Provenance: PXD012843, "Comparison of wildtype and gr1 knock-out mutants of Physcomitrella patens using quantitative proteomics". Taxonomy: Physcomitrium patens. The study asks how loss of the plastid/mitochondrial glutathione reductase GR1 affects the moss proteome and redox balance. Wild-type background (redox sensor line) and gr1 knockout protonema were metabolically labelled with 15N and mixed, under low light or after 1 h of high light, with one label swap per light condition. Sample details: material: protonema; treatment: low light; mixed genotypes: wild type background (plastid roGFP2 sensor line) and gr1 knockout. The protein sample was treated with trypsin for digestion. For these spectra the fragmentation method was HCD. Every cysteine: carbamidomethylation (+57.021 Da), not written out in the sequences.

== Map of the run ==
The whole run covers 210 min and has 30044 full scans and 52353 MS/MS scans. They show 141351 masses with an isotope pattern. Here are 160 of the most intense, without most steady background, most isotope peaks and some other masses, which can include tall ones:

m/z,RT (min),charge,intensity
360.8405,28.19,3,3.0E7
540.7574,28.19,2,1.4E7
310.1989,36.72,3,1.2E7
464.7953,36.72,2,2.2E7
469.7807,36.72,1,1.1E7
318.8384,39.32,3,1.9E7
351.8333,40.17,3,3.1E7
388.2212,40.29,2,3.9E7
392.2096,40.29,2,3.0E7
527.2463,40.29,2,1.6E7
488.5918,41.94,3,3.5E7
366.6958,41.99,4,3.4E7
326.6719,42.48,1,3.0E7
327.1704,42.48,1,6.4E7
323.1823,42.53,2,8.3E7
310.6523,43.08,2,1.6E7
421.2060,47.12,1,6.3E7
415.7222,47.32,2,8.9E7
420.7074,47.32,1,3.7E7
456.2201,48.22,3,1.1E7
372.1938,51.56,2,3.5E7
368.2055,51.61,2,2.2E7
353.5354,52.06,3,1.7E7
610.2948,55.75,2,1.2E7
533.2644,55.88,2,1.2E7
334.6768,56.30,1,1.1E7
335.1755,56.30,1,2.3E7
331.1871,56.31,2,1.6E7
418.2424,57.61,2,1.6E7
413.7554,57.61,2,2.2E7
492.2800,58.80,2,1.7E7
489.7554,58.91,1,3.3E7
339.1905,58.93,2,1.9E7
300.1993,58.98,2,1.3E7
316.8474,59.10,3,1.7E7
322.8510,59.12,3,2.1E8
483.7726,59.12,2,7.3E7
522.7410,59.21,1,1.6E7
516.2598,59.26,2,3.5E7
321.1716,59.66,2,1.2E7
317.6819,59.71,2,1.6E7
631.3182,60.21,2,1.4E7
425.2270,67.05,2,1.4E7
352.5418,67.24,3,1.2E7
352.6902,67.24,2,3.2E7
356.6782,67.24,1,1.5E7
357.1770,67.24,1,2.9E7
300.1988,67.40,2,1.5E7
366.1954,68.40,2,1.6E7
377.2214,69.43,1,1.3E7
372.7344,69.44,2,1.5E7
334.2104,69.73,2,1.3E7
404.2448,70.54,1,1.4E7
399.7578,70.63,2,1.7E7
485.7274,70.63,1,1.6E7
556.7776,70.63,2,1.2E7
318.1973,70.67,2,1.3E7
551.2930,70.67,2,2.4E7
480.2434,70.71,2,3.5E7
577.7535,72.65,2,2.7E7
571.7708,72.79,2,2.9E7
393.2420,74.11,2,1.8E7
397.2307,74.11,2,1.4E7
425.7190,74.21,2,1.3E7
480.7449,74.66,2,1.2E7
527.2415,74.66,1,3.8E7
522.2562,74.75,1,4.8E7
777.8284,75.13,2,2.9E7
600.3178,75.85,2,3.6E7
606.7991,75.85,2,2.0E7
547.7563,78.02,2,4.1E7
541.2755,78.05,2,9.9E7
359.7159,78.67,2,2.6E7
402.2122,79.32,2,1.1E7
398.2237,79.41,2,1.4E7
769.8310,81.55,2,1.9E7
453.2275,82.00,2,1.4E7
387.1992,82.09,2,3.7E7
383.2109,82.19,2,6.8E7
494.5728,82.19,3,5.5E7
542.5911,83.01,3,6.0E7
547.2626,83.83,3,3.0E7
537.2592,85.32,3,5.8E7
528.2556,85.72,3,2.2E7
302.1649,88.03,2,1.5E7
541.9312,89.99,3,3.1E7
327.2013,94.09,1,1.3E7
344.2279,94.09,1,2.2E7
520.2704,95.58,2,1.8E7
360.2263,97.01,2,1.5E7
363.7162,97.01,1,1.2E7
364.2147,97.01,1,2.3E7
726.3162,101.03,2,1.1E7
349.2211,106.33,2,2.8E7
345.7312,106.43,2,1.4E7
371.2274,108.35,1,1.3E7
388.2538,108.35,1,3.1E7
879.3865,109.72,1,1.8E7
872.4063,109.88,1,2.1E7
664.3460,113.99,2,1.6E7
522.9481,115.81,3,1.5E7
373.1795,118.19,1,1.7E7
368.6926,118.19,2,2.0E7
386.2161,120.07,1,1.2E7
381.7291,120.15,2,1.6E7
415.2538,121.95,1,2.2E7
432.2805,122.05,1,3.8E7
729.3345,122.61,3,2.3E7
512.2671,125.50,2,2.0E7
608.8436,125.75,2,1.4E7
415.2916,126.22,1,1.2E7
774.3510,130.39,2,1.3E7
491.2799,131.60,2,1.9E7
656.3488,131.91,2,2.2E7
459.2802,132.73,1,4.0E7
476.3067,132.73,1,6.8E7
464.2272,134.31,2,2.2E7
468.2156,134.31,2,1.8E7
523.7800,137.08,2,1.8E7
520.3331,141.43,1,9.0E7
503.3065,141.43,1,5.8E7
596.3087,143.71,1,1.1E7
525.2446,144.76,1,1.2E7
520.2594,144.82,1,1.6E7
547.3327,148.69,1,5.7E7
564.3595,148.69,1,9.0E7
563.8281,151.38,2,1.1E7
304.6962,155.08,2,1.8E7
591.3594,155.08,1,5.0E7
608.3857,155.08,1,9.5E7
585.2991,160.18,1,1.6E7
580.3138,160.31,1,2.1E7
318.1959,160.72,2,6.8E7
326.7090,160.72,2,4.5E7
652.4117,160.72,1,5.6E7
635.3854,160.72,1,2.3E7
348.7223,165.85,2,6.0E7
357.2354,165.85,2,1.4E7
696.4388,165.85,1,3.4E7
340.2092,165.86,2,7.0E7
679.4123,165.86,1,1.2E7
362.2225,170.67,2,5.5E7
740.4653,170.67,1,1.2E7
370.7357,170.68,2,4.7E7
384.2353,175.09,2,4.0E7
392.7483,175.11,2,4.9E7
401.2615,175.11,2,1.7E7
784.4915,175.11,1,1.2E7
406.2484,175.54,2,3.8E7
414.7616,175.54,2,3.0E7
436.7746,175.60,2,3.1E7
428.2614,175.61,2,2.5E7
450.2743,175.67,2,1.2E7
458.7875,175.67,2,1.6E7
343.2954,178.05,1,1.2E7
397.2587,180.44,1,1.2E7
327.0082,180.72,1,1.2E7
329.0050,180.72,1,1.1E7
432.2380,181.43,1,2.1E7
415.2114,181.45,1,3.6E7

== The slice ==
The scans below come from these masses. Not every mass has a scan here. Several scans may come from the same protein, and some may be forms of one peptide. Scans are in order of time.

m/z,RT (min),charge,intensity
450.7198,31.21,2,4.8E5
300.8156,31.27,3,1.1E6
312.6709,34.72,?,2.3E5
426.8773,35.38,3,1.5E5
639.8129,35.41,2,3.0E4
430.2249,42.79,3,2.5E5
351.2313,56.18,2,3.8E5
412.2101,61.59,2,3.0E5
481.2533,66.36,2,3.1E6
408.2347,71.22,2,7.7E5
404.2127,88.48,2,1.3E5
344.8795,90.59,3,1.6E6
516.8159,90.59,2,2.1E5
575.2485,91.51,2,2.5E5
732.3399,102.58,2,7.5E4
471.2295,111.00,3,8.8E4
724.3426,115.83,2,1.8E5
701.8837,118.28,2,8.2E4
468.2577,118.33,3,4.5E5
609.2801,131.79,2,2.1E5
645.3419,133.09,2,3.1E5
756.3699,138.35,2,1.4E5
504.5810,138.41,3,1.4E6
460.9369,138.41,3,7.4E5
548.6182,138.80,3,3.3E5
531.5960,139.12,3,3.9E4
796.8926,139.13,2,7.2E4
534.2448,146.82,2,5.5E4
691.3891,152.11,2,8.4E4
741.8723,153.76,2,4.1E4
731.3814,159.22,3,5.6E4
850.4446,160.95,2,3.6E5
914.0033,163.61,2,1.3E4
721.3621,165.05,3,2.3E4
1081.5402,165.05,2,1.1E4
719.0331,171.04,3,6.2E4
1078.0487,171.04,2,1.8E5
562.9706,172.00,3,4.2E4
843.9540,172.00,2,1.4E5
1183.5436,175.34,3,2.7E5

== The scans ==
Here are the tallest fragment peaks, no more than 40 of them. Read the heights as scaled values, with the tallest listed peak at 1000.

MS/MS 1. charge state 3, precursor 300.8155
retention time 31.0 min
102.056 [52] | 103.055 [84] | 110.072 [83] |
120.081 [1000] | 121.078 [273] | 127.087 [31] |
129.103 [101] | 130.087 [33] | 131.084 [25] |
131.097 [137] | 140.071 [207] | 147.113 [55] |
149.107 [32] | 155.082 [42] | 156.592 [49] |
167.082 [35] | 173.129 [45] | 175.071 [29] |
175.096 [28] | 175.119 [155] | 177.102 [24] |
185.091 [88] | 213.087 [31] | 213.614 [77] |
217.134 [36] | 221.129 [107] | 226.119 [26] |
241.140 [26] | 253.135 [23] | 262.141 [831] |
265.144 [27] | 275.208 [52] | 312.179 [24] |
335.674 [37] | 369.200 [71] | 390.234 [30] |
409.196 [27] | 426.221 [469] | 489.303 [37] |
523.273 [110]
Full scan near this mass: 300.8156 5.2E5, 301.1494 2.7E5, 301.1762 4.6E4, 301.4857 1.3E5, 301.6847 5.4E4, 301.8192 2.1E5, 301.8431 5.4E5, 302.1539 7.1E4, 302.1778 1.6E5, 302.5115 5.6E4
Proposed peptides:
* ETFPGGHR (prob. 99%)
Fragment ions: a1 (102.056); Imm-H (110.072); Imm-F (120.081); int(PG-CO) (127.087); int(PG) (155.082); y2^2 (156.592); y5^3 (175.096); y1 (175.119); b2-H2O (213.087); y4^2 (213.614); y5^2 (262.141); y2 (312.179); y6^2 (335.674); y3 (369.200); y4-NH3 (409.196); y4 (426.221); y5 (523.273)

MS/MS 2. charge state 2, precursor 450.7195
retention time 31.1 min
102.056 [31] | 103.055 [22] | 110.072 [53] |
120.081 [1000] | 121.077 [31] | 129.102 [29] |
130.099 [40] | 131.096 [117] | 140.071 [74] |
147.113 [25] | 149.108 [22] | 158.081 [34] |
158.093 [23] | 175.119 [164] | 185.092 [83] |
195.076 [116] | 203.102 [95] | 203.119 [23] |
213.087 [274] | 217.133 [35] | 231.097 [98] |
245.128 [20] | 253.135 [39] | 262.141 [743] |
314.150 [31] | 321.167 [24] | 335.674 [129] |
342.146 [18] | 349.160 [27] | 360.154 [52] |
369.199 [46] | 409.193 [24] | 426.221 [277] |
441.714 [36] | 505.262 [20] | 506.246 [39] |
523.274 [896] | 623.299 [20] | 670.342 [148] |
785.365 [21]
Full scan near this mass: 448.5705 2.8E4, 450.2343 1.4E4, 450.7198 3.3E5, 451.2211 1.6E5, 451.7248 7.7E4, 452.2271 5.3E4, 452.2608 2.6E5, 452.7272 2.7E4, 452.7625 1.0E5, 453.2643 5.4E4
The same neutral mass as scan 1, at another charge and at about the same time. The peaks in common include that scan's y1, y3, y4, y5, y5^2 and y6^2.
Proposed peptides:
* ETFPGGHR (prob. 99%)
Fragment ions: a1 (102.056); Imm-H (110.072); Imm-F (120.081); y1-NH3 (158.093); y1 (175.119); a2 (203.102); b2-H2O (213.087); int(FP-CO) (217.133); b2 (231.097); int(FP) (245.128); y5^2 (262.141); y6^2 (335.674); int(PGGH) (349.160); b3-H2O (360.154); y3 (369.199); y4-NH3 (409.193); y4 (426.221); parent-H2O^2 (441.714); y5-NH3 (506.246); y5 (523.274); y6 (670.342)

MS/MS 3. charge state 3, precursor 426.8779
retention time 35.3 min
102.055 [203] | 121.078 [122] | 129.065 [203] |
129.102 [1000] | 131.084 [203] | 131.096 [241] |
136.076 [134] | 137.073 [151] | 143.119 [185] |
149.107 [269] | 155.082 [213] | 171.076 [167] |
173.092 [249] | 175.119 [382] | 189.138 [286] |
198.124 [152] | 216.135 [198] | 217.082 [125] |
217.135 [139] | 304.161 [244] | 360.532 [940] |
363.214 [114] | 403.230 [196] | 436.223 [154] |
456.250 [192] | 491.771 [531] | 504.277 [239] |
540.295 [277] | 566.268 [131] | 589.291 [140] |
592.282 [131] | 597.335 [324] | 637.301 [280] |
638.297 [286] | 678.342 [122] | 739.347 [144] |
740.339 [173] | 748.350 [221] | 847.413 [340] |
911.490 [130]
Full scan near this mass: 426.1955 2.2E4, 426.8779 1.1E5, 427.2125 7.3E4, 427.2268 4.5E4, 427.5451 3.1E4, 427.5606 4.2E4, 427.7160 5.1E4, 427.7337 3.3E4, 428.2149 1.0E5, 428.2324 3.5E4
Proposed peptides:
* TDSKVDETVER (prob. 99%)
Fragment ions: Imm-E (102.055); y1 (175.119); b2 (217.082); y2 (304.161); y3 (403.230); y4 (504.277); y10^2 (589.291); y6 (748.350); y7 (847.413)

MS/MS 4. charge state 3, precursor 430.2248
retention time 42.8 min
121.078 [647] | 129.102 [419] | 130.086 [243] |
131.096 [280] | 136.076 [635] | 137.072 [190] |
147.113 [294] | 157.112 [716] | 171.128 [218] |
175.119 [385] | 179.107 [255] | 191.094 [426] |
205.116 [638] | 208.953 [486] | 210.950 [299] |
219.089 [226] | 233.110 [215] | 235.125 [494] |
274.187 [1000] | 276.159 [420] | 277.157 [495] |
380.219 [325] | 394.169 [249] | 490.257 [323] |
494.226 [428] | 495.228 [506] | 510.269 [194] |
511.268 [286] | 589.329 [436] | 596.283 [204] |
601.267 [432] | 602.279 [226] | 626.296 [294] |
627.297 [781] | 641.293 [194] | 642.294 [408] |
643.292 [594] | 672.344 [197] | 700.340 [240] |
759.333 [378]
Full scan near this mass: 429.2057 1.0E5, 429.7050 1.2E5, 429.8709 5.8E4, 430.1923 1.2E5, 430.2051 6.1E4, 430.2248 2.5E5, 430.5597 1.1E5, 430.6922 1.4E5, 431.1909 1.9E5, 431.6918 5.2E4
Proposed peptides:
* SRNDQVVTDVR (prob. 99%)
Fragment ions: y1 (175.119); y2 (274.187); y4 (490.257); y5 (589.329); b5 (601.267); a6 (672.344); b6 (700.340)

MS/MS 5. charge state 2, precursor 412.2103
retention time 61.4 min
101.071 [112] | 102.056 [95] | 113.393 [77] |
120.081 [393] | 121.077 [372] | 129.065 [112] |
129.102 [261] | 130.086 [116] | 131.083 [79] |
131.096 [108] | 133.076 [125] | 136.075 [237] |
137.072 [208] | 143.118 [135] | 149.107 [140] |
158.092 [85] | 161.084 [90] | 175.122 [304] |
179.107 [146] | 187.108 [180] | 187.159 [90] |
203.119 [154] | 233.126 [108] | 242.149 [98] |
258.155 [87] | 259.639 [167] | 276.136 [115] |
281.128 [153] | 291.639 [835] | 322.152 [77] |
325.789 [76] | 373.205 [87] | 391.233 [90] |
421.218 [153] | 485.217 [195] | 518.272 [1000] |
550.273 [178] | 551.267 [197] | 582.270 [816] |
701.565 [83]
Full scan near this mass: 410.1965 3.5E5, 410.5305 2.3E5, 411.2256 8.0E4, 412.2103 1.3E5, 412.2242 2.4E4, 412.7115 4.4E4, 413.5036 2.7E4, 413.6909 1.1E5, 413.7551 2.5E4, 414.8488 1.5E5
Proposed peptides:
* AGLPYM[Oxidation]R (prob. 99%)
Fragment ions: a2 (101.071); b2 (129.065); Imm-Y (136.075); y1-NH3 (158.092); b3 (242.149); y2-CH4SO (258.155); y4-CH4SO^2 (259.639); y4^2 (291.639); y2 (322.152); y3-CH4SO (421.218); y3 (485.217); y4-CH4SO (518.272); y4 (582.270)

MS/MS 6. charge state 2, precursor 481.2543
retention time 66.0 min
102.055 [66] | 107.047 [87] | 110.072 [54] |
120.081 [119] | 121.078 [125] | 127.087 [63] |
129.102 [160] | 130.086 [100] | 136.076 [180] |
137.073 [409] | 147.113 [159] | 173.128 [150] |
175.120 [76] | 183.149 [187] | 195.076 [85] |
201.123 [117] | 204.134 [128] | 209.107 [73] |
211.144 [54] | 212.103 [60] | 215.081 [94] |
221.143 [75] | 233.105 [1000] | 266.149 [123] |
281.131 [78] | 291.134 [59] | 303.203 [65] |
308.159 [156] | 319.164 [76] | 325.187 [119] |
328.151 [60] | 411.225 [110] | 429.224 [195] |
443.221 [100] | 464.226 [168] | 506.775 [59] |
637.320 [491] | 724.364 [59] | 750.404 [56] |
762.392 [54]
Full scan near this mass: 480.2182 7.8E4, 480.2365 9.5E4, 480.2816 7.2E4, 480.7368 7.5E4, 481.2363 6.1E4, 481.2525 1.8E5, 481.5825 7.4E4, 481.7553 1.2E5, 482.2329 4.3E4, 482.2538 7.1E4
Proposed peptides:
* NPIPETYK (prob. 95%)
Fragment ions: Imm-E (102.055); y1-H2O (129.102); y1-NH3 (130.086); Imm-Y (136.076); y1 (147.113); b2-NH3 (195.076); b2 (212.103); b3-NH3 (308.159); y5^2 (319.164); b3 (325.187); int(PET) (328.151); y3 (411.225); y5 (637.320); y6 (750.404)

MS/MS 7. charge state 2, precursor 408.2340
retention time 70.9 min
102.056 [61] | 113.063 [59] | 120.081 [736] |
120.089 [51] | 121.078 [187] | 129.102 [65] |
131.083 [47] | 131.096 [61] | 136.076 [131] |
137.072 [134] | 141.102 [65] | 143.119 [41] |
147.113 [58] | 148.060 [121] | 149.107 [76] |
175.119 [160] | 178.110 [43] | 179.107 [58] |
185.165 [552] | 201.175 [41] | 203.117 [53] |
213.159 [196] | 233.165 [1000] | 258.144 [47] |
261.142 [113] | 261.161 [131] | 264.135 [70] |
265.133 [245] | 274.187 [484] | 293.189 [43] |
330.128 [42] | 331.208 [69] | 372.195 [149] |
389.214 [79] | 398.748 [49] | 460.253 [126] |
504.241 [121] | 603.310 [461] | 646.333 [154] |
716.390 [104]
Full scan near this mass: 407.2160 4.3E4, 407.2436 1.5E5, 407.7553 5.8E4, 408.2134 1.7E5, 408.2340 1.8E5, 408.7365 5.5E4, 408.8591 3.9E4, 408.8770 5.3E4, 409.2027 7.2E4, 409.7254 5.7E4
Proposed peptides:
* VLVDDVR (prob. 99%)
Fragment ions: y1 (175.119); a2 (185.165); b2 (213.159); y2 (274.187); int(VDD) (330.128); y3 (389.214); y4 (504.241); y5 (603.310); y6 (716.390)

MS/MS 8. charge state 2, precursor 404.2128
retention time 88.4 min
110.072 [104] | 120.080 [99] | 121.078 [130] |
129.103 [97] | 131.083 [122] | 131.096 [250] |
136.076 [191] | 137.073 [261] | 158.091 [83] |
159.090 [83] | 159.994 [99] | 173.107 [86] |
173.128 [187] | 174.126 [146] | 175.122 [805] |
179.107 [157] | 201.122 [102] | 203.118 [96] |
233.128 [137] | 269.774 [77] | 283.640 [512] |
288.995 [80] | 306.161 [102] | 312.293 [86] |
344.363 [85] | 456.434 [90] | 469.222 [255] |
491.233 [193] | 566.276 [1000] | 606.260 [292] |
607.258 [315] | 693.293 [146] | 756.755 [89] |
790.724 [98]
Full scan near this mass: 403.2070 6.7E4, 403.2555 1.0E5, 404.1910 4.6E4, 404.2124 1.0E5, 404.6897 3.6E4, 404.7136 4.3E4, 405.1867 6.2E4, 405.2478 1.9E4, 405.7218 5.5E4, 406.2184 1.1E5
Compared with scan 5, the neutral mass is about 16.00 Da lighter. Moved by the same mass, divided by the ion's charge: that scan's y2 to 306.161, y3 to 469.222, y4 to 566.276, y4^2 to 283.640.
Proposed peptides:
* AGLPYMR (prob. 90%)
Fragment ions: Imm-Y (136.076); y1-NH3 (158.091); y1 (175.122); y4^2 (283.640); y2 (306.161); y3 (469.222); y4 (566.276)

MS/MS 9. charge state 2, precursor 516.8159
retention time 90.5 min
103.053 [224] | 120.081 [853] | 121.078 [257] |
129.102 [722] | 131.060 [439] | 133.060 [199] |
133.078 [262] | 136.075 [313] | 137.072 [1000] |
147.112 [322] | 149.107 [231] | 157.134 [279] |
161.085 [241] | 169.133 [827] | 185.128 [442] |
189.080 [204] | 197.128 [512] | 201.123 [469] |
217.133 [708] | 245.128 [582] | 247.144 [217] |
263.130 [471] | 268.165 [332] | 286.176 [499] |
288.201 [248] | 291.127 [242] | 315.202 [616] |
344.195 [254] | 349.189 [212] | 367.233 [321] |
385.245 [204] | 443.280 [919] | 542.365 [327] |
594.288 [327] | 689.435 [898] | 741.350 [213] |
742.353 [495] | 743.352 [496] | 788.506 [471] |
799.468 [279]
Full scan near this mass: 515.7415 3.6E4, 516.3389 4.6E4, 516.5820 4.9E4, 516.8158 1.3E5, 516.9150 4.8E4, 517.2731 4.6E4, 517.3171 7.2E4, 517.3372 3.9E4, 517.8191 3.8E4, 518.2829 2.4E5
Proposed peptides:
* FPVFVKPAK (prob. 99%)
Fragment ions: Imm-F (120.081); y1-H2O (129.102); y1 (147.112); y2-NH3 (201.123); a2 (217.133); b2 (245.128); y3 (315.202); b3 (344.195); y8^2 (443.280); y5 (542.365); y6 (689.435); y7 (788.506)

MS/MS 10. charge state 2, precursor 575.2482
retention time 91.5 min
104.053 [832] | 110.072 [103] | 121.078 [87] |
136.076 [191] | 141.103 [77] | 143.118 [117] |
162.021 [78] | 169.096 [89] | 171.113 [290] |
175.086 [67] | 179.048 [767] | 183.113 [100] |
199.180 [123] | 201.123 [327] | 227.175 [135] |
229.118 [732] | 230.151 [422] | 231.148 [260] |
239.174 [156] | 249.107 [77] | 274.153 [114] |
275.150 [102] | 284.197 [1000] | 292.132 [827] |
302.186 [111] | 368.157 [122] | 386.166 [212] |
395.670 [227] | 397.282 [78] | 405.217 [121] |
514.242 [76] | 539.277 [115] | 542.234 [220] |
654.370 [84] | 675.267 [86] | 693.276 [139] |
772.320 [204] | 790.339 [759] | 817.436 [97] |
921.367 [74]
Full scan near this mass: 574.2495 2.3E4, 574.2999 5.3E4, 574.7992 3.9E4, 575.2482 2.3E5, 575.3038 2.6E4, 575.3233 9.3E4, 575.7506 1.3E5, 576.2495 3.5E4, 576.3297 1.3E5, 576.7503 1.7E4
Proposed peptides:
* IDMPGSYHTE (prob. 99%)
Fragment ions: Imm-M (104.053); Imm-H (110.072); Imm-Y (136.076); a2 (201.123); b2 (229.118); y2 (249.107); y3-H2O (368.157); y3 (386.166); y7^2 (395.670); b5 (514.242); int(PGSYH) (542.234); y6-H2O (675.267); y6 (693.276); y7-H2O (772.320); y7 (790.339); y8 (921.367)

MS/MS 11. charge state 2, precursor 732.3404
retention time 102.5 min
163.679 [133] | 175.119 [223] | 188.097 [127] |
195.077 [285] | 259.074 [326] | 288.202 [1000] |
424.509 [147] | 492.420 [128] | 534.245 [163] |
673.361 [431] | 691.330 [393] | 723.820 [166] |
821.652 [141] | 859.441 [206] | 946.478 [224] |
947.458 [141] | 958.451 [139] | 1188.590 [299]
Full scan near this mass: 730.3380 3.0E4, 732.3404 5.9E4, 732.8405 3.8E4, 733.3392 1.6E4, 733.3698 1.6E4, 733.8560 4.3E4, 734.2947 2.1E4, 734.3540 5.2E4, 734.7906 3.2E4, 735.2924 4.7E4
Proposed peptides:
* QM[Oxidation]AGNSWGNVDIR (prob. 99%)
Fragment ions: y1 (175.119); b2-NH3 (259.074); y2 (288.202); y6 (673.361); parent-NH3^2 (723.820); y7 (859.441); y8 (946.478)

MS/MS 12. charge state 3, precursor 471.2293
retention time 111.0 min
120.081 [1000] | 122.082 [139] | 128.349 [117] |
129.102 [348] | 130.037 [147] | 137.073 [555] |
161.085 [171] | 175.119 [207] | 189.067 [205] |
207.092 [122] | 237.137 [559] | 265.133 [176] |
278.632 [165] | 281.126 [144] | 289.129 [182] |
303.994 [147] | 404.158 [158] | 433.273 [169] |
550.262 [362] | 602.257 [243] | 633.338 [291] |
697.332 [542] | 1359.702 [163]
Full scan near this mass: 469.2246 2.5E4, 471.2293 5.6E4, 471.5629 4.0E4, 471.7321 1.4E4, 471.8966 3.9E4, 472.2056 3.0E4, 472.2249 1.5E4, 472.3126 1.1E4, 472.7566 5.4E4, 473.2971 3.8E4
Proposed peptides:
* CKDPTLFDM[Oxidation]LR (prob. 99%)
Fragment ions: Imm-F (120.081); y1 (175.119); b2 (289.129); b3 (404.158); y4 (550.262); b5 (602.257); y5 (697.332)

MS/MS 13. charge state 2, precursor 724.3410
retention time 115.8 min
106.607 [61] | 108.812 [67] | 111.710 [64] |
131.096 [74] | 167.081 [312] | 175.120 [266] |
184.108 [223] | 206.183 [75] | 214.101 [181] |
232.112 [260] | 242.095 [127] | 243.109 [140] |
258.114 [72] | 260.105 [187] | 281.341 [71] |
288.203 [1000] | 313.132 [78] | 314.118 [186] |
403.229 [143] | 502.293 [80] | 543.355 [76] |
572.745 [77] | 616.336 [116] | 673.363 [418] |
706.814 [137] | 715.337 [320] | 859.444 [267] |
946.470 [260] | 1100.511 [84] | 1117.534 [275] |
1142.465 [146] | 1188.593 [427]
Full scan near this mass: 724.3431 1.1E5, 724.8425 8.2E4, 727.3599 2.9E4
Compared with scan 11, this peptide measures about 16.00 Da lighter. The peaks in common include scan 11's y1, y2, y6, y7 and y8.
Proposed peptides:
* QMAGNSWGNVDIR (prob. 99%)
Fragment ions: y1 (175.120); a2 (232.112); b2-H2O (242.095); int(AGN) (243.109); b2 (260.105); y2 (288.203); b3-H2O (313.132); b3-NH3 (314.118); y3 (403.229); y4 (502.293); y5 (616.336); y6 (673.363); parent-H2O^2 (715.337); y7 (859.444); y8 (946.470); y10-NH3 (1100.511); y10 (1117.534); b11-H2O (1142.465); y11 (1188.593)

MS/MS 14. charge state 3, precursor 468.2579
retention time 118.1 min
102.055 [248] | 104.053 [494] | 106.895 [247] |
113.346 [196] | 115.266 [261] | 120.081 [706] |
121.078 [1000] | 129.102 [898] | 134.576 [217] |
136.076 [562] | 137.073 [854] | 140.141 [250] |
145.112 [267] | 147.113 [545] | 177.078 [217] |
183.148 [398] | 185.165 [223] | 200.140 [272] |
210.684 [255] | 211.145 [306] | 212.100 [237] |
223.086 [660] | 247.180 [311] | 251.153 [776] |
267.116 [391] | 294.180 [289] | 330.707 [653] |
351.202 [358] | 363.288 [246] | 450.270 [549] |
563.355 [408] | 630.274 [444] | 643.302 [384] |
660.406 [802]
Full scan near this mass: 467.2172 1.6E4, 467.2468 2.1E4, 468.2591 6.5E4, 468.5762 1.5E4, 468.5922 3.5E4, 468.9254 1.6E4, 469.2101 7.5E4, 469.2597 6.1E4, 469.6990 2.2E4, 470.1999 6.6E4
Proposed peptides:
* AKEEGDLPLVGFK (prob. 99%)
Fragment ions: Imm-E (102.055); Imm-F (120.081); y1-H2O (129.102); y1 (147.113); b2 (200.140); y2 (294.180); y6^2 (330.707); y3 (351.202); y4 (450.270); y5 (563.355); b6 (630.274); y6 (660.406)

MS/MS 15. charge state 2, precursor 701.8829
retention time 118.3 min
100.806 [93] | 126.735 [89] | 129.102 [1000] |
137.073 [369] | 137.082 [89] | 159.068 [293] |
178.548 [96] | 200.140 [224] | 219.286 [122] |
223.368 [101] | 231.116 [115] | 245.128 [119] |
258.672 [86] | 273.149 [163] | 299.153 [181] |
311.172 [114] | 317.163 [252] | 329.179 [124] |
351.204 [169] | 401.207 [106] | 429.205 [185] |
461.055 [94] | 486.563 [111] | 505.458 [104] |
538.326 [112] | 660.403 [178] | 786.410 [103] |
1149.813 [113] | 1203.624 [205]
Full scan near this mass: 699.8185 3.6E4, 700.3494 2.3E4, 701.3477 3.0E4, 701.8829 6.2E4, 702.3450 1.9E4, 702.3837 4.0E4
The same neutral mass as scan 14, in a different charge state and at about the same time. Shared peaks include that scan's b2, y3 and y6.
Proposed peptides:
* AKEEGDLPLVGFK (prob. 90%)
Fragment ions: y1-H2O (129.102); b2 (200.140); b3-H2O (311.172); b3 (329.179); y3 (351.204); y6 (660.403); y11 (1203.624)

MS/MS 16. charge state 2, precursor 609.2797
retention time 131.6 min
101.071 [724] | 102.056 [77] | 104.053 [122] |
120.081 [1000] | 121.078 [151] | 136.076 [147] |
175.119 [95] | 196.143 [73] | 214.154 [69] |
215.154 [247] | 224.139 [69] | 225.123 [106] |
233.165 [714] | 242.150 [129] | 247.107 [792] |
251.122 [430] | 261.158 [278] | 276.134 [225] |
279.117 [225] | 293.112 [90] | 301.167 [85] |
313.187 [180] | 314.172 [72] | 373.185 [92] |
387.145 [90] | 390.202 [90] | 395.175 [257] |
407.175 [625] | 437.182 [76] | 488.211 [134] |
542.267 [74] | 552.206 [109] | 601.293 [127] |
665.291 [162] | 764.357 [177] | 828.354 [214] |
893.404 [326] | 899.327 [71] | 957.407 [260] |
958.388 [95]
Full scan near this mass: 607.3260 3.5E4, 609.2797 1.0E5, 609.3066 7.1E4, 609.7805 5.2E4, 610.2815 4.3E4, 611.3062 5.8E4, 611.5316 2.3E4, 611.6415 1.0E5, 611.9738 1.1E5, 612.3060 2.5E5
Proposed peptides:
* FLEYLDM[Oxidation]DR (prob. 99%)
Fragment ions: Imm-E (102.056); Imm-M (104.053); Imm-F (120.081); Imm-Y (136.076); y1 (175.119); a2 (233.165); b2 (261.158); y3-CH4SO (373.185); b3 (390.202); y3 (437.182); y4-CH4SO (488.211); y4 (552.206); y5-CH4SO (601.293); y5 (665.291); y6-CH4SO (764.357); y6 (828.354); y7-CH4SO (893.404); y7 (957.407)

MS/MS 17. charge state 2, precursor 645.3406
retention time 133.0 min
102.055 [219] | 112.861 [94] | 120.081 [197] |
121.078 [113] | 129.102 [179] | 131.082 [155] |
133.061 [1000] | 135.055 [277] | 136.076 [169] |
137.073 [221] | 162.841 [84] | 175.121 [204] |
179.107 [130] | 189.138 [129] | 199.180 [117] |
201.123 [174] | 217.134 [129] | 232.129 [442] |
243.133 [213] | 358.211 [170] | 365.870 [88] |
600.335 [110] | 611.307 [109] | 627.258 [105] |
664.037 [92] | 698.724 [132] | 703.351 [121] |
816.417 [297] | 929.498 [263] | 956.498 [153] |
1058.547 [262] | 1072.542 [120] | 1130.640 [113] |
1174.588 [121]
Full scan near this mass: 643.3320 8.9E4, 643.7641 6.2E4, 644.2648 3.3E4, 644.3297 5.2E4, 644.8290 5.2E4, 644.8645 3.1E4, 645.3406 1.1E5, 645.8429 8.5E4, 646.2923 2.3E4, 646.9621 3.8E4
Proposed peptides:
* ASDGKPFILEVN (prob. 85%)
Fragment ions: Imm-E (102.055); Imm-F (120.081); a2 (131.082); y1 (133.061); y2 (232.129); int(LE) (243.133); int(PFI) (358.211); int(PFILE) (600.335); b7 (703.351); b8 (816.417); b9 (929.498); b10 (1058.547)

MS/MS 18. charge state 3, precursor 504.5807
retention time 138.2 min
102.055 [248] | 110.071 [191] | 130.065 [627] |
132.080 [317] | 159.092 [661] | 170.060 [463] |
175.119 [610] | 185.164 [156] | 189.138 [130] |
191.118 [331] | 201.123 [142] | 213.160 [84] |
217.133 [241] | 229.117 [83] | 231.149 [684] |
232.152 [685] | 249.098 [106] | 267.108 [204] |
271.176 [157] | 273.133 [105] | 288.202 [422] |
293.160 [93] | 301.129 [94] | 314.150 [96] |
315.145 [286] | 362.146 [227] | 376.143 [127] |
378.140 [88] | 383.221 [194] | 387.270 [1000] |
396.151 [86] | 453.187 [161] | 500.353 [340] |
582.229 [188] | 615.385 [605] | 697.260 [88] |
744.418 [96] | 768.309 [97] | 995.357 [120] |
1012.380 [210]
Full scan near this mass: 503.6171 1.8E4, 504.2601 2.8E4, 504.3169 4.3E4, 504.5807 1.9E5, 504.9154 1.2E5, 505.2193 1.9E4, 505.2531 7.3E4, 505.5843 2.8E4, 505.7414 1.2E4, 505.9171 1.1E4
Proposed peptides:
* WEHEWEDIVIR (prob. 99%)
Fragment ions: Imm-E (102.055); Imm-H (110.071); Imm-W (159.092); y1 (175.119); int(IV-CO) (185.164); int(DI-CO) (201.123); int(IV) (213.160); int(DI) (229.117); int(EH-H2O) (249.098); int(EH) (267.108); y2-NH3 (271.176); y2 (288.202); int(EHE-H2O) (378.140); y3 (387.270); int(EHE) (396.151); b3 (453.187); y4 (500.353); b4 (582.229); y5 (615.385); y6 (744.418); b5 (768.309); b7 (1012.380)

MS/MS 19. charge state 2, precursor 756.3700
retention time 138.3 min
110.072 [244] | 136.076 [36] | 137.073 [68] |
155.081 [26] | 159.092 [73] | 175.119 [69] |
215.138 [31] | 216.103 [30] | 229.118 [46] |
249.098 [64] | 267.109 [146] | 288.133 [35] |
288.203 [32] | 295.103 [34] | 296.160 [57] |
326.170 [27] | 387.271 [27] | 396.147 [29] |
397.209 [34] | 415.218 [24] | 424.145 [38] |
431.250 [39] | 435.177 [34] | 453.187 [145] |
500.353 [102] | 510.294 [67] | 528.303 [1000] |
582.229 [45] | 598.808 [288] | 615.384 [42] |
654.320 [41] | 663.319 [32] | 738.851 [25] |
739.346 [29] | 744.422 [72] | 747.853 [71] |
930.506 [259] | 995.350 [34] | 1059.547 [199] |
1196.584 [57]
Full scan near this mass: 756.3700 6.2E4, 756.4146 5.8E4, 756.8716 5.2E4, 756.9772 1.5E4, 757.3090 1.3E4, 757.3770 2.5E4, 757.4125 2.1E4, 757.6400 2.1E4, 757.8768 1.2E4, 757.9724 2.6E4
The same neutral mass as scan 18, at another charge and at about the same time. Shared peaks include scan 18's b3, b4, y1, y2, y3, y4, y5 and y6.
Proposed peptides:
* WEHEWEDIVIR (prob. 99%)
Fragment ions: Imm-H (110.072); Imm-W (159.092); y1 (175.119); int(DI) (229.118); int(EH-H2O) (249.098); int(EH) (267.109); a2 (288.133); y2 (288.203); y3 (387.271); b3-H2O (435.177); b3 (453.187); y4 (500.353); b4 (582.229); y9^2 (598.808); y5 (615.384); y10-H2O^2 (654.320); y10^2 (663.319); y6 (744.422); parent-NH3^2 (747.853); y7 (930.506); y8 (1059.547); y9 (1196.584)

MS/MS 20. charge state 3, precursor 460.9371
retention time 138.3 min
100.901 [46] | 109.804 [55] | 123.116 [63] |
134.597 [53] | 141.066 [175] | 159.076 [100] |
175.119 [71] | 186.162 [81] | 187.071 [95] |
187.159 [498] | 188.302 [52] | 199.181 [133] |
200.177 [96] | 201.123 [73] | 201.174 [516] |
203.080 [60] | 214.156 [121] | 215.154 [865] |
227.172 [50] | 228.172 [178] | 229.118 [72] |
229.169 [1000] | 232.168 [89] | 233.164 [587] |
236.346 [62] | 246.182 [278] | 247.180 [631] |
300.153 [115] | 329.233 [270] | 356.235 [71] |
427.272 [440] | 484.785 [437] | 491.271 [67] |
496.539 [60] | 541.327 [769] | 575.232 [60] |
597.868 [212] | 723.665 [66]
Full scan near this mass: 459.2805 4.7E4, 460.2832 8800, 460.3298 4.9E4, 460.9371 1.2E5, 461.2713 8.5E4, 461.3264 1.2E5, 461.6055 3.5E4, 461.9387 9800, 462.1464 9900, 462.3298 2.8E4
Proposed peptides:
* ADILDAALLRPGR (prob. 99%)
Fragment ions: a2 (159.076); y1 (175.119); b2 (187.071); b3 (300.153); y6^2 (356.235); y8^2 (427.272); y9^2 (484.785); y10^2 (541.327); y11^2 (597.868)

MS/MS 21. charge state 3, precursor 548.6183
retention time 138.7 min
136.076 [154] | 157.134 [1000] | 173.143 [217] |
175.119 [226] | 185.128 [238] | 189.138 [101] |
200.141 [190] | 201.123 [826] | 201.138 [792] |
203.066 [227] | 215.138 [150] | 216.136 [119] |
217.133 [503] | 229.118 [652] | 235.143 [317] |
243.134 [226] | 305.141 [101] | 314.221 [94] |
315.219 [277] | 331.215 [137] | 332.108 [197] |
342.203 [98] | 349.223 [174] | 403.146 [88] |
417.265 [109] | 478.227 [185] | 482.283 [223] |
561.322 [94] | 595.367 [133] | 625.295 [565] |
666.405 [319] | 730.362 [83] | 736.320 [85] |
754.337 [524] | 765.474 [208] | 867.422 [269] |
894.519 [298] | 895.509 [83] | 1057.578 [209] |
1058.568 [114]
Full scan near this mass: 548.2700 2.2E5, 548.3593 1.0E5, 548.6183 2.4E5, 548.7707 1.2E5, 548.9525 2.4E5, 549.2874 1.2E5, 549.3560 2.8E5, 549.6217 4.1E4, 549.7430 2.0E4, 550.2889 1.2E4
Proposed peptides:
* AISDEAYEVALGHIR (prob. 99%)
Fragment ions: Imm-Y (136.076); a2 (157.134); y1 (175.119); b2 (185.128); int(SDE) (332.108); int(SDEA) (403.146); y4 (482.283); y5 (595.367); y6 (666.405); y13^2 (730.362); y7 (765.474); y8 (894.519); y9 (1057.578)

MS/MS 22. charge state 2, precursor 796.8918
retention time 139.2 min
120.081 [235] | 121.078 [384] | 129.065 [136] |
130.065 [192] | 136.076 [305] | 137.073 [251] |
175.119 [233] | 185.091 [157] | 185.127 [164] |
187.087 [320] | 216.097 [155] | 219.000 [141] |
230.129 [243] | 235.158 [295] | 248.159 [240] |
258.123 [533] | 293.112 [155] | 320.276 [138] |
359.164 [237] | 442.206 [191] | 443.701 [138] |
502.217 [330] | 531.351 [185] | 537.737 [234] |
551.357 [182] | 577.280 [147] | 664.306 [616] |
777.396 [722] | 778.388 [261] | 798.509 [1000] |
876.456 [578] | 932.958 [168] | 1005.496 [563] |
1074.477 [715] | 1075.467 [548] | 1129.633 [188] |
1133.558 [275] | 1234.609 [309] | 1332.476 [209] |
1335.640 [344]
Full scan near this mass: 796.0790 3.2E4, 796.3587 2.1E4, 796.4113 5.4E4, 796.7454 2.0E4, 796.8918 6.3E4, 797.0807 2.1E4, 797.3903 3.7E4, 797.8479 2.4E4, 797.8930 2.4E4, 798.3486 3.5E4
Proposed peptides:
* AWTTQEVISLCER (prob. 99%)
Fragment ions: y1 (175.119); a2 (230.129); b2 (258.123); b3 (359.164); b4-H2O (442.206); y4 (577.280); y5 (664.306); y6 (777.396); y7 (876.456); y8 (1005.496); y9 (1133.558); y10 (1234.609); y11 (1335.640)

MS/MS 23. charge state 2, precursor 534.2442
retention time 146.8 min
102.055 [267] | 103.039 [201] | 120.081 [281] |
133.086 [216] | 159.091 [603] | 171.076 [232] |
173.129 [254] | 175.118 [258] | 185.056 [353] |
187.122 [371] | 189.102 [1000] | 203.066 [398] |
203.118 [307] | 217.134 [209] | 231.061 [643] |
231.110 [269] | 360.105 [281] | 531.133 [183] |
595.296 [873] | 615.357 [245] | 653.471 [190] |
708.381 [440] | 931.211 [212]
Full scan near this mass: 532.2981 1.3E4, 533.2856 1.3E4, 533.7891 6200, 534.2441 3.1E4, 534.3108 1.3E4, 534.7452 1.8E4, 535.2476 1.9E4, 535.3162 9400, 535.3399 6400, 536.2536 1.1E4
Proposed peptides:
* DDEISWFR (prob. 98%)
Fragment ions: Imm-E (102.055); Imm-F (120.081); Imm-W (159.091); y1 (175.118); a2 (203.066); b2 (231.061); b3 (360.105); y4 (595.296); y5 (708.381)

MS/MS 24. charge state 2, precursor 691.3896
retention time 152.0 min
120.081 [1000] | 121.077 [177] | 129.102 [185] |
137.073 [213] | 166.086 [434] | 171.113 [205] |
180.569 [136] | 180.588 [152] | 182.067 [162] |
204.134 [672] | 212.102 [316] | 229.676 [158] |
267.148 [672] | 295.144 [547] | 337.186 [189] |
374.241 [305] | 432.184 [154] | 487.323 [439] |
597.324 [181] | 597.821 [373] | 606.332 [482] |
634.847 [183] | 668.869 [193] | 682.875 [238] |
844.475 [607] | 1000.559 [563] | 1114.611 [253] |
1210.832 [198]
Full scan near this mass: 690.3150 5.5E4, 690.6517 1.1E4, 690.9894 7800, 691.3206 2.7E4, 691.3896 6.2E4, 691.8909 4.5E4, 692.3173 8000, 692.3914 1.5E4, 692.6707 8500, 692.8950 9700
Proposed peptides:
* LGPNGVEEVLGLGK (prob. 99%)
Fragment ions: y1-H2O (129.102); b2 (171.113); y2 (204.134); int(PN) (212.102); y4 (374.241); y5 (487.323); y12-H2O^2 (597.324); y12-NH3^2 (597.821); y12^2 (606.332); y13^2 (634.847); parent-NH3^2 (682.875); y8 (844.475); y10 (1000.559); y11 (1114.611)

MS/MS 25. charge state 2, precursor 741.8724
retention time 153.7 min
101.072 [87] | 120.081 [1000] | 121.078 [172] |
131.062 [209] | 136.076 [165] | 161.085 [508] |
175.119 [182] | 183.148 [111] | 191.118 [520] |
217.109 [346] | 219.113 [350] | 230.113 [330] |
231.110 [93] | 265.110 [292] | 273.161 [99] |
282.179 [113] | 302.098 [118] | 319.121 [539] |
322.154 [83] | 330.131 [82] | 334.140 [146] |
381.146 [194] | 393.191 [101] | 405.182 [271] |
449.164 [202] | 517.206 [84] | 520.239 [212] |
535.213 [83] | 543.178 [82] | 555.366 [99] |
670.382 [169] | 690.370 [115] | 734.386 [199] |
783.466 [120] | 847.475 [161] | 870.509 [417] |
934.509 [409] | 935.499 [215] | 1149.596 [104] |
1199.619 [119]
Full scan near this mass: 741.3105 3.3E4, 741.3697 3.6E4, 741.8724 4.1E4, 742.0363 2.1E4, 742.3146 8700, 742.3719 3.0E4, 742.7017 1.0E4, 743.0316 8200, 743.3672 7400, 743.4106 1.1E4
Proposed peptides:
* FADDVSLDIIAM[Oxidation]R as its M+1 isotope (prob. 99%)
Fragment ions: Imm-F (120.081); y1 (175.119); a2 (191.118); b2 (219.113); int(ADD) (302.098); y2 (322.154); int(DDV) (330.131); b3 (334.140); y3 (393.191); b4 (449.164); y6 (734.386); y7-CH4SO (783.466); y7 (847.475); y8-CH4SO (870.509); y8 (934.509); y11-CH4SO (1199.619)

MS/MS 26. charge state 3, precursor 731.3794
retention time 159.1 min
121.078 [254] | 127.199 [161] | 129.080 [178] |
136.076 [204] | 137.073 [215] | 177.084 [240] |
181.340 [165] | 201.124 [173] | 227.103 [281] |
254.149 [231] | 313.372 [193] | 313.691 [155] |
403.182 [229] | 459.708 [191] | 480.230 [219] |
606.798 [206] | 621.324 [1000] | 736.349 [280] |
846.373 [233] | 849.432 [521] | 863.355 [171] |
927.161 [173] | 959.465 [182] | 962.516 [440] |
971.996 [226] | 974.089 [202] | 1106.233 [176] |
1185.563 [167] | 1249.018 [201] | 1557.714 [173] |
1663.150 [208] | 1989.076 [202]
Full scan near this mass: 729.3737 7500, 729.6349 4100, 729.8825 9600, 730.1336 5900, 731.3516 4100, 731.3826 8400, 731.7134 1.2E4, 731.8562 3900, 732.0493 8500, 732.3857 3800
Proposed peptides:
* AYDRNPELASLLIDPEFTK (prob. 90%)
Fragment ions: Imm-Y (136.076); int(SL) (201.124); int(PE) (227.103); b8^2 (480.230); b11-H2O^2 (606.798); y5 (621.324); y6 (736.349); b7 (846.373); y7 (849.432); b8 (959.465); y8 (962.516)

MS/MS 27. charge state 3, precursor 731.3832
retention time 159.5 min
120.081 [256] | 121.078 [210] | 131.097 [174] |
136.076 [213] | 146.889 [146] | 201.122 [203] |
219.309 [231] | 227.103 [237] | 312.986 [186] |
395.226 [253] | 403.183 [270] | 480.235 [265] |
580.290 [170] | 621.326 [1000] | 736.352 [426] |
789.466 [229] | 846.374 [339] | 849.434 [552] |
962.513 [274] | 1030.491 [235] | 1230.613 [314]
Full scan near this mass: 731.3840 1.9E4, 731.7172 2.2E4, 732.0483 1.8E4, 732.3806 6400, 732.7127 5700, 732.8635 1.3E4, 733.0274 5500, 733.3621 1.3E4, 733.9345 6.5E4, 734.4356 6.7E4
Same precursor as scan 26 and at about the same time. The peaks in common include that scan's b7, b8^2, y5, y6, y7 and y8.
Proposed peptides:
* AYDRNPELASLLIDPEFTK (prob. 90%)
Fragment ions: Imm-F (120.081); Imm-Y (136.076); int(SL) (201.122); int(PE) (227.103); y3 (395.226); b8^2 (480.235); y5 (621.326); y6 (736.352); b7 (846.374); y7 (849.434); y8 (962.513); b9 (1030.491); b11 (1230.613)

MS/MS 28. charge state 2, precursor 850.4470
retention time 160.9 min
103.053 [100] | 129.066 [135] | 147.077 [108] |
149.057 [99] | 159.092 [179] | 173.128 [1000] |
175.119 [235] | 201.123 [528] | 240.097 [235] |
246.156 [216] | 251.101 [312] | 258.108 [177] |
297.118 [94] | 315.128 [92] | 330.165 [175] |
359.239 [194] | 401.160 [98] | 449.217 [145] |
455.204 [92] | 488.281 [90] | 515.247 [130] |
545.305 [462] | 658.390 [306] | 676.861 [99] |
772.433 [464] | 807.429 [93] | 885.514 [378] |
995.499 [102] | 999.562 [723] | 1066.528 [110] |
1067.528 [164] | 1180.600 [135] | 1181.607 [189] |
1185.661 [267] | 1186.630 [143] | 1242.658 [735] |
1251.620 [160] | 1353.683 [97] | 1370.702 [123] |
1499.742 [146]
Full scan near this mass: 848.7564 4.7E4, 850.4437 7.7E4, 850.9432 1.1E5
Proposed peptides:
* SIEQGWNLNLGELAR (prob. 99%)
Fragment ions: Imm-W (159.092); a2 (173.128); y1 (175.119); b2 (201.123); int(EQ-H2O) (240.097); y2 (246.156); int(EQ) (258.108); int(EQG-H2O) (297.118); int(EQG) (315.128); b3 (330.165); y3 (359.239); y4 (488.281); b5 (515.247); y5 (545.305); y6 (658.390); y12-H2O^2 (676.861); y7 (772.433); y8 (885.514); y9 (999.562); y11 (1242.658); y12-NH3 (1353.683); y12 (1370.702); y13 (1499.742)

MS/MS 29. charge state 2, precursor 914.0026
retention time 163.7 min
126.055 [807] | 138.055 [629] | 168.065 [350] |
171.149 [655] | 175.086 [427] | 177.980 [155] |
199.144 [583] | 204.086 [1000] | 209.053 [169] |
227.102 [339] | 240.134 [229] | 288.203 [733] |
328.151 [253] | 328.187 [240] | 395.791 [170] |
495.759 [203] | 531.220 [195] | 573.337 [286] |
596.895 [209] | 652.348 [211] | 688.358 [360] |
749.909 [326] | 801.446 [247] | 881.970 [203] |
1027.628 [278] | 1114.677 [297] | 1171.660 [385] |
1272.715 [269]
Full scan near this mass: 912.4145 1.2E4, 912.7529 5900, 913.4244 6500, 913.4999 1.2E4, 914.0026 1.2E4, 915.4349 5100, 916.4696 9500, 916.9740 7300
Proposed peptides:
* VVEPETGSILIDGIDIR as its M+1 isotope (prob. 99%)
Fragment ions: a2 (171.149); b2 (199.144); int(EP) (227.102); y2 (288.203); int(PET) (328.151); b3 (328.187); y5 (573.337); y6 (688.358); y14^2 (749.909); y7 (801.446); y11 (1171.660); y12 (1272.715)

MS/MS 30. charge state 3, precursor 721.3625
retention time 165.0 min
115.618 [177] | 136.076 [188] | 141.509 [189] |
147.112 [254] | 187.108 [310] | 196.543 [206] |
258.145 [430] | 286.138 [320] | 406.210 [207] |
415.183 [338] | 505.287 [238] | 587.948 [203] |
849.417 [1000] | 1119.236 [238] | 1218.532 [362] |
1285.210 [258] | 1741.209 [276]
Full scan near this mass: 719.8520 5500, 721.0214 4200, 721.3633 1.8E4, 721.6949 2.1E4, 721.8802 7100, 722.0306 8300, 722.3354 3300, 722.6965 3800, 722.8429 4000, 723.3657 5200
Proposed peptides:
* DGIELSTIVGNDVSEQMVQK (prob. 90%)
Fragment ions: y1 (147.112); int(VS) (187.108); a3 (258.145); b3 (286.138); b4 (415.183); y4 (505.287); y7 (849.417)

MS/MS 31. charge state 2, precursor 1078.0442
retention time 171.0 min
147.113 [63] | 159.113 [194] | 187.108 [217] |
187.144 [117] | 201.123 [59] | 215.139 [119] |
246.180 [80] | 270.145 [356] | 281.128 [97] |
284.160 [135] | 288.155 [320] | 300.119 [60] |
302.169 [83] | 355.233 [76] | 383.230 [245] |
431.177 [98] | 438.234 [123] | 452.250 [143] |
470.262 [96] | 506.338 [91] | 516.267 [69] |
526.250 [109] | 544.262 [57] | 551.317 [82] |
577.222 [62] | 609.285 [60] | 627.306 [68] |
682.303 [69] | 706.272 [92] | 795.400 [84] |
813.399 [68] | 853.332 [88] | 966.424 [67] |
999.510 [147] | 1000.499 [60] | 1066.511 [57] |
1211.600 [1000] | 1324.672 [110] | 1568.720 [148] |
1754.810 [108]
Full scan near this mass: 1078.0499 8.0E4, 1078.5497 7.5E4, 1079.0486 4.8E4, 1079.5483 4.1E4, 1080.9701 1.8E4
Proposed peptides:
* SVTISVDEIPDSYNEFLVK (prob. 99%)
Fragment ions: y1 (147.113); a2 (159.113); b2 (187.108); int(TI-CO) (187.144); int(VT) (201.123); int(TI) (215.139); y2 (246.180); b3-H2O (270.145); int(TIS-H2O) (284.160); b3 (288.155); int(PDS) (300.119); int(TIS) (302.169); b4-H2O (383.230); int(SVDE) (431.177); b5-H2O (470.262); y4 (506.338); int(PDSYN) (577.222); int(PDSYNE) (706.272); b8-H2O (813.399); y8 (999.510); y10 (1211.600); y11 (1324.672); y13 (1568.720)

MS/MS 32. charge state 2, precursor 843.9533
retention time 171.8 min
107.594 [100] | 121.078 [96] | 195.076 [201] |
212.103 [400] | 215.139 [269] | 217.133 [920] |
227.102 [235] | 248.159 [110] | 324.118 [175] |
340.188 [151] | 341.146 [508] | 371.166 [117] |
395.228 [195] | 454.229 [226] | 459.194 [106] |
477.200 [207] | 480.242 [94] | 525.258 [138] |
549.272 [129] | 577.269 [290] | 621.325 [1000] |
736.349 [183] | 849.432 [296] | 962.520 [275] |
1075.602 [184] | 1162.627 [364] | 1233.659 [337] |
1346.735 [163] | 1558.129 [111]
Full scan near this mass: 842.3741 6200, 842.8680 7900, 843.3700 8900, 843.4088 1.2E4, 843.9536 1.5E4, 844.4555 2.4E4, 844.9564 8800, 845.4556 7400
Relative to scan 26, this peptide measures about 505.22 Da lighter. Shared peaks include scan 26's y5, y6, y7 and y8. Shifted by that mass: that scan's b7 to 341.146 (b3 here), b8 to 454.229 (b4 here).
Proposed peptides:
* NPELASLLIDPEFTK (prob. 99%)
Fragment ions: b2-NH3 (195.076); b2 (212.103); int(PE) (227.102); y2 (248.159); b3-NH3 (324.118); int(PEL) (340.188); b3 (341.146); y3 (395.228); b4 (454.229); b5 (525.258); y5 (621.325); y6 (736.349); y7 (849.432); y8 (962.520); y9 (1075.602); y10 (1162.627); y11 (1233.659); y12 (1346.735)

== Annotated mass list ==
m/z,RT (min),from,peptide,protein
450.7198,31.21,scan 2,ETFPGGHR,ATP-grasp domain-containing protein (A0A2K1IK56)
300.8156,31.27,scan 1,ETFPGGHR,ATP-grasp domain-containing protein (A0A2K1IK56)
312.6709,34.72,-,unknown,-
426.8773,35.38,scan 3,TDSKVDETVER,"6-phosphogluconate dehydrogenase, decarboxylating (A9SCV7)"
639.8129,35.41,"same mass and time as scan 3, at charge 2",TDSKVDETVER,"6-phosphogluconate dehydrogenase, decarboxylating (A9SCV7)"
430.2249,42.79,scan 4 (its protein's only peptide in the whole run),SRNDQVVTDVR,argininosuccinate lyase (A0A2K1J0X5) (rests on one peptide)
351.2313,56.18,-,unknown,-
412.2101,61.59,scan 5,AGLPYM[Oxidation]R,ATP-grasp domain-containing protein (A0A2K1IK56)
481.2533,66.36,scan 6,NPIPETYK,ATP-grasp domain-containing protein (A0A2K1IK56)
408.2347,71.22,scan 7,VLVDDVR,"6-phosphogluconate dehydrogenase, decarboxylating (A9SCV7)"
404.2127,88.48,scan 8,AGLPYMR,ATP-grasp domain-containing protein (A0A2K1IK56)
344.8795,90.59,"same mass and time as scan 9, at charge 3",FPVFVKPAK,ATP-grasp domain-containing protein (A0A2K1IK56)
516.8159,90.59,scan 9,FPVFVKPAK,ATP-grasp domain-containing protein (A0A2K1IK56)
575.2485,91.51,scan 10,IDMPGSYHTE,"6-phosphogluconate dehydrogenase, decarboxylating (A9SCV7)"
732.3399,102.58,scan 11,QM[Oxidation]AGNSWGNVDIR,ATP-grasp domain-containing protein (A0A2K1IK56)
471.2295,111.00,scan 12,CKDPTLFDM[Oxidation]LR,a variant or close relative of ATP-grasp domain-containing protein (A0A2K1IK56)
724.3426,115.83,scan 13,QMAGNSWGNVDIR,ATP-grasp domain-containing protein (A0A2K1IK56)
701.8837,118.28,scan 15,AKEEGDLPLVGFK,"6-phosphogluconate dehydrogenase, decarboxylating (A9SCV7)"
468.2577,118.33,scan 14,AKEEGDLPLVGFK,"6-phosphogluconate dehydrogenase, decarboxylating (A9SCV7)"
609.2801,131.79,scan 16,FLEYLDM[Oxidation]DR,AAA+ ATPase domain-containing protein (A0A2K1JRS8)
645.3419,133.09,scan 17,ASDGKPFILEVN,ATP-grasp domain-containing protein (A0A2K1IK56)
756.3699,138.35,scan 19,WEHEWEDIVIR,ATP-grasp domain-containing protein (A0A2K1IK56)
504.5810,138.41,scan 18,WEHEWEDIVIR,ATP-grasp domain-containing protein (A0A2K1IK56)
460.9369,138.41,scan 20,ADILDAALLRPGR,AAA+ ATPase domain-containing protein (A0A2K1JRS8)
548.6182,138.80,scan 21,AISDEAYEVALGHIR,AAA+ ATPase domain-containing protein (A0A2K1JRS8)
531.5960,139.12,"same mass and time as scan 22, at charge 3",AWTTQEVISLCER,NmrA-like domain-containing protein (A9T4Q1)
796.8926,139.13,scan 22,AWTTQEVISLCER,NmrA-like domain-containing protein (A9T4Q1)
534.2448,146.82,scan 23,DDEISWFR,ABC-type xenobiotic transporter (A0A2K1JQH6)
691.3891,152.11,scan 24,LGPNGVEEVLGLGK,Malate dehydrogenase (A0A2K1JPZ2)
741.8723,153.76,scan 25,FADDVSLDIIAM[Oxidation]R as its M+1 isotope,AAA+ ATPase domain-containing protein (A0A2K1JRS8)
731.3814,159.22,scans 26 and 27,AYDRNPELASLLIDPEFTK,"6-phosphogluconate dehydrogenase, decarboxylating (A9SCV7)"
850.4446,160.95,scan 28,SIEQGWNLNLGELAR,"6-phosphogluconate dehydrogenase, decarboxylating (A9SCV7)"
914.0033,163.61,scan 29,VVEPETGSILIDGIDIR as its M+1 isotope,ABC-type xenobiotic transporter (A0A2K1JQH6)
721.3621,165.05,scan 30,DGIELSTIVGNDVSEQMVQK,a variant or close relative of ATP-grasp domain-containing protein (A0A2K1IK56)
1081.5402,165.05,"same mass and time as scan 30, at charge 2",DGIELSTIVGNDVSEQMVQK,a variant or close relative of ATP-grasp domain-containing protein (A0A2K1IK56)
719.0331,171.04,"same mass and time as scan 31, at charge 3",SVTISVDEIPDSYNEFLVK,ATP-grasp domain-containing protein (A0A2K1IK56)
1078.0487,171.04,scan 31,SVTISVDEIPDSYNEFLVK,ATP-grasp domain-containing protein (A0A2K1IK56)
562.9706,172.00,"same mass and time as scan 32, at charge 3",NPELASLLIDPEFTK,"6-phosphogluconate dehydrogenase, decarboxylating (A9SCV7)"
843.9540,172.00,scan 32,NPELASLLIDPEFTK,"6-phosphogluconate dehydrogenase, decarboxylating (A9SCV7)"
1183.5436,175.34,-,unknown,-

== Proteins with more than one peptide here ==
- Scans 1, 2, 5, 6, 8, 9, 11, 12, 13, 17, 18, 19, 30 and 31: 10 peptides of ATP-grasp domain-containing protein (PHYPA_028352, A0A2K1IK56) or of its close relatives.
- Scans 3, 7, 10, 14, 15, 26, 27, 28 and 32: 7 peptides of 6-phosphogluconate dehydrogenase, decarboxylating (LOC112292009, A9SCV7). These scans cover residues 43-66, 332-338, 360-374, 393-411 and 472-481 of its 500 residues.
- Scans 16, 20, 21 and 25: 4 peptides of AAA+ ATPase domain-containing protein (LOC112289611, A0A2K1JRS8). These scans cover residues 107-115, 384-396, 424-436 and 634-648 of its 698 residues.
- Scans 23 and 29: 2 peptides of ABC-type xenobiotic transporter (LOC112289579, A0A2K1JQH6). These scans cover residues 512-519 and 1296-1312 of its 1632 residues.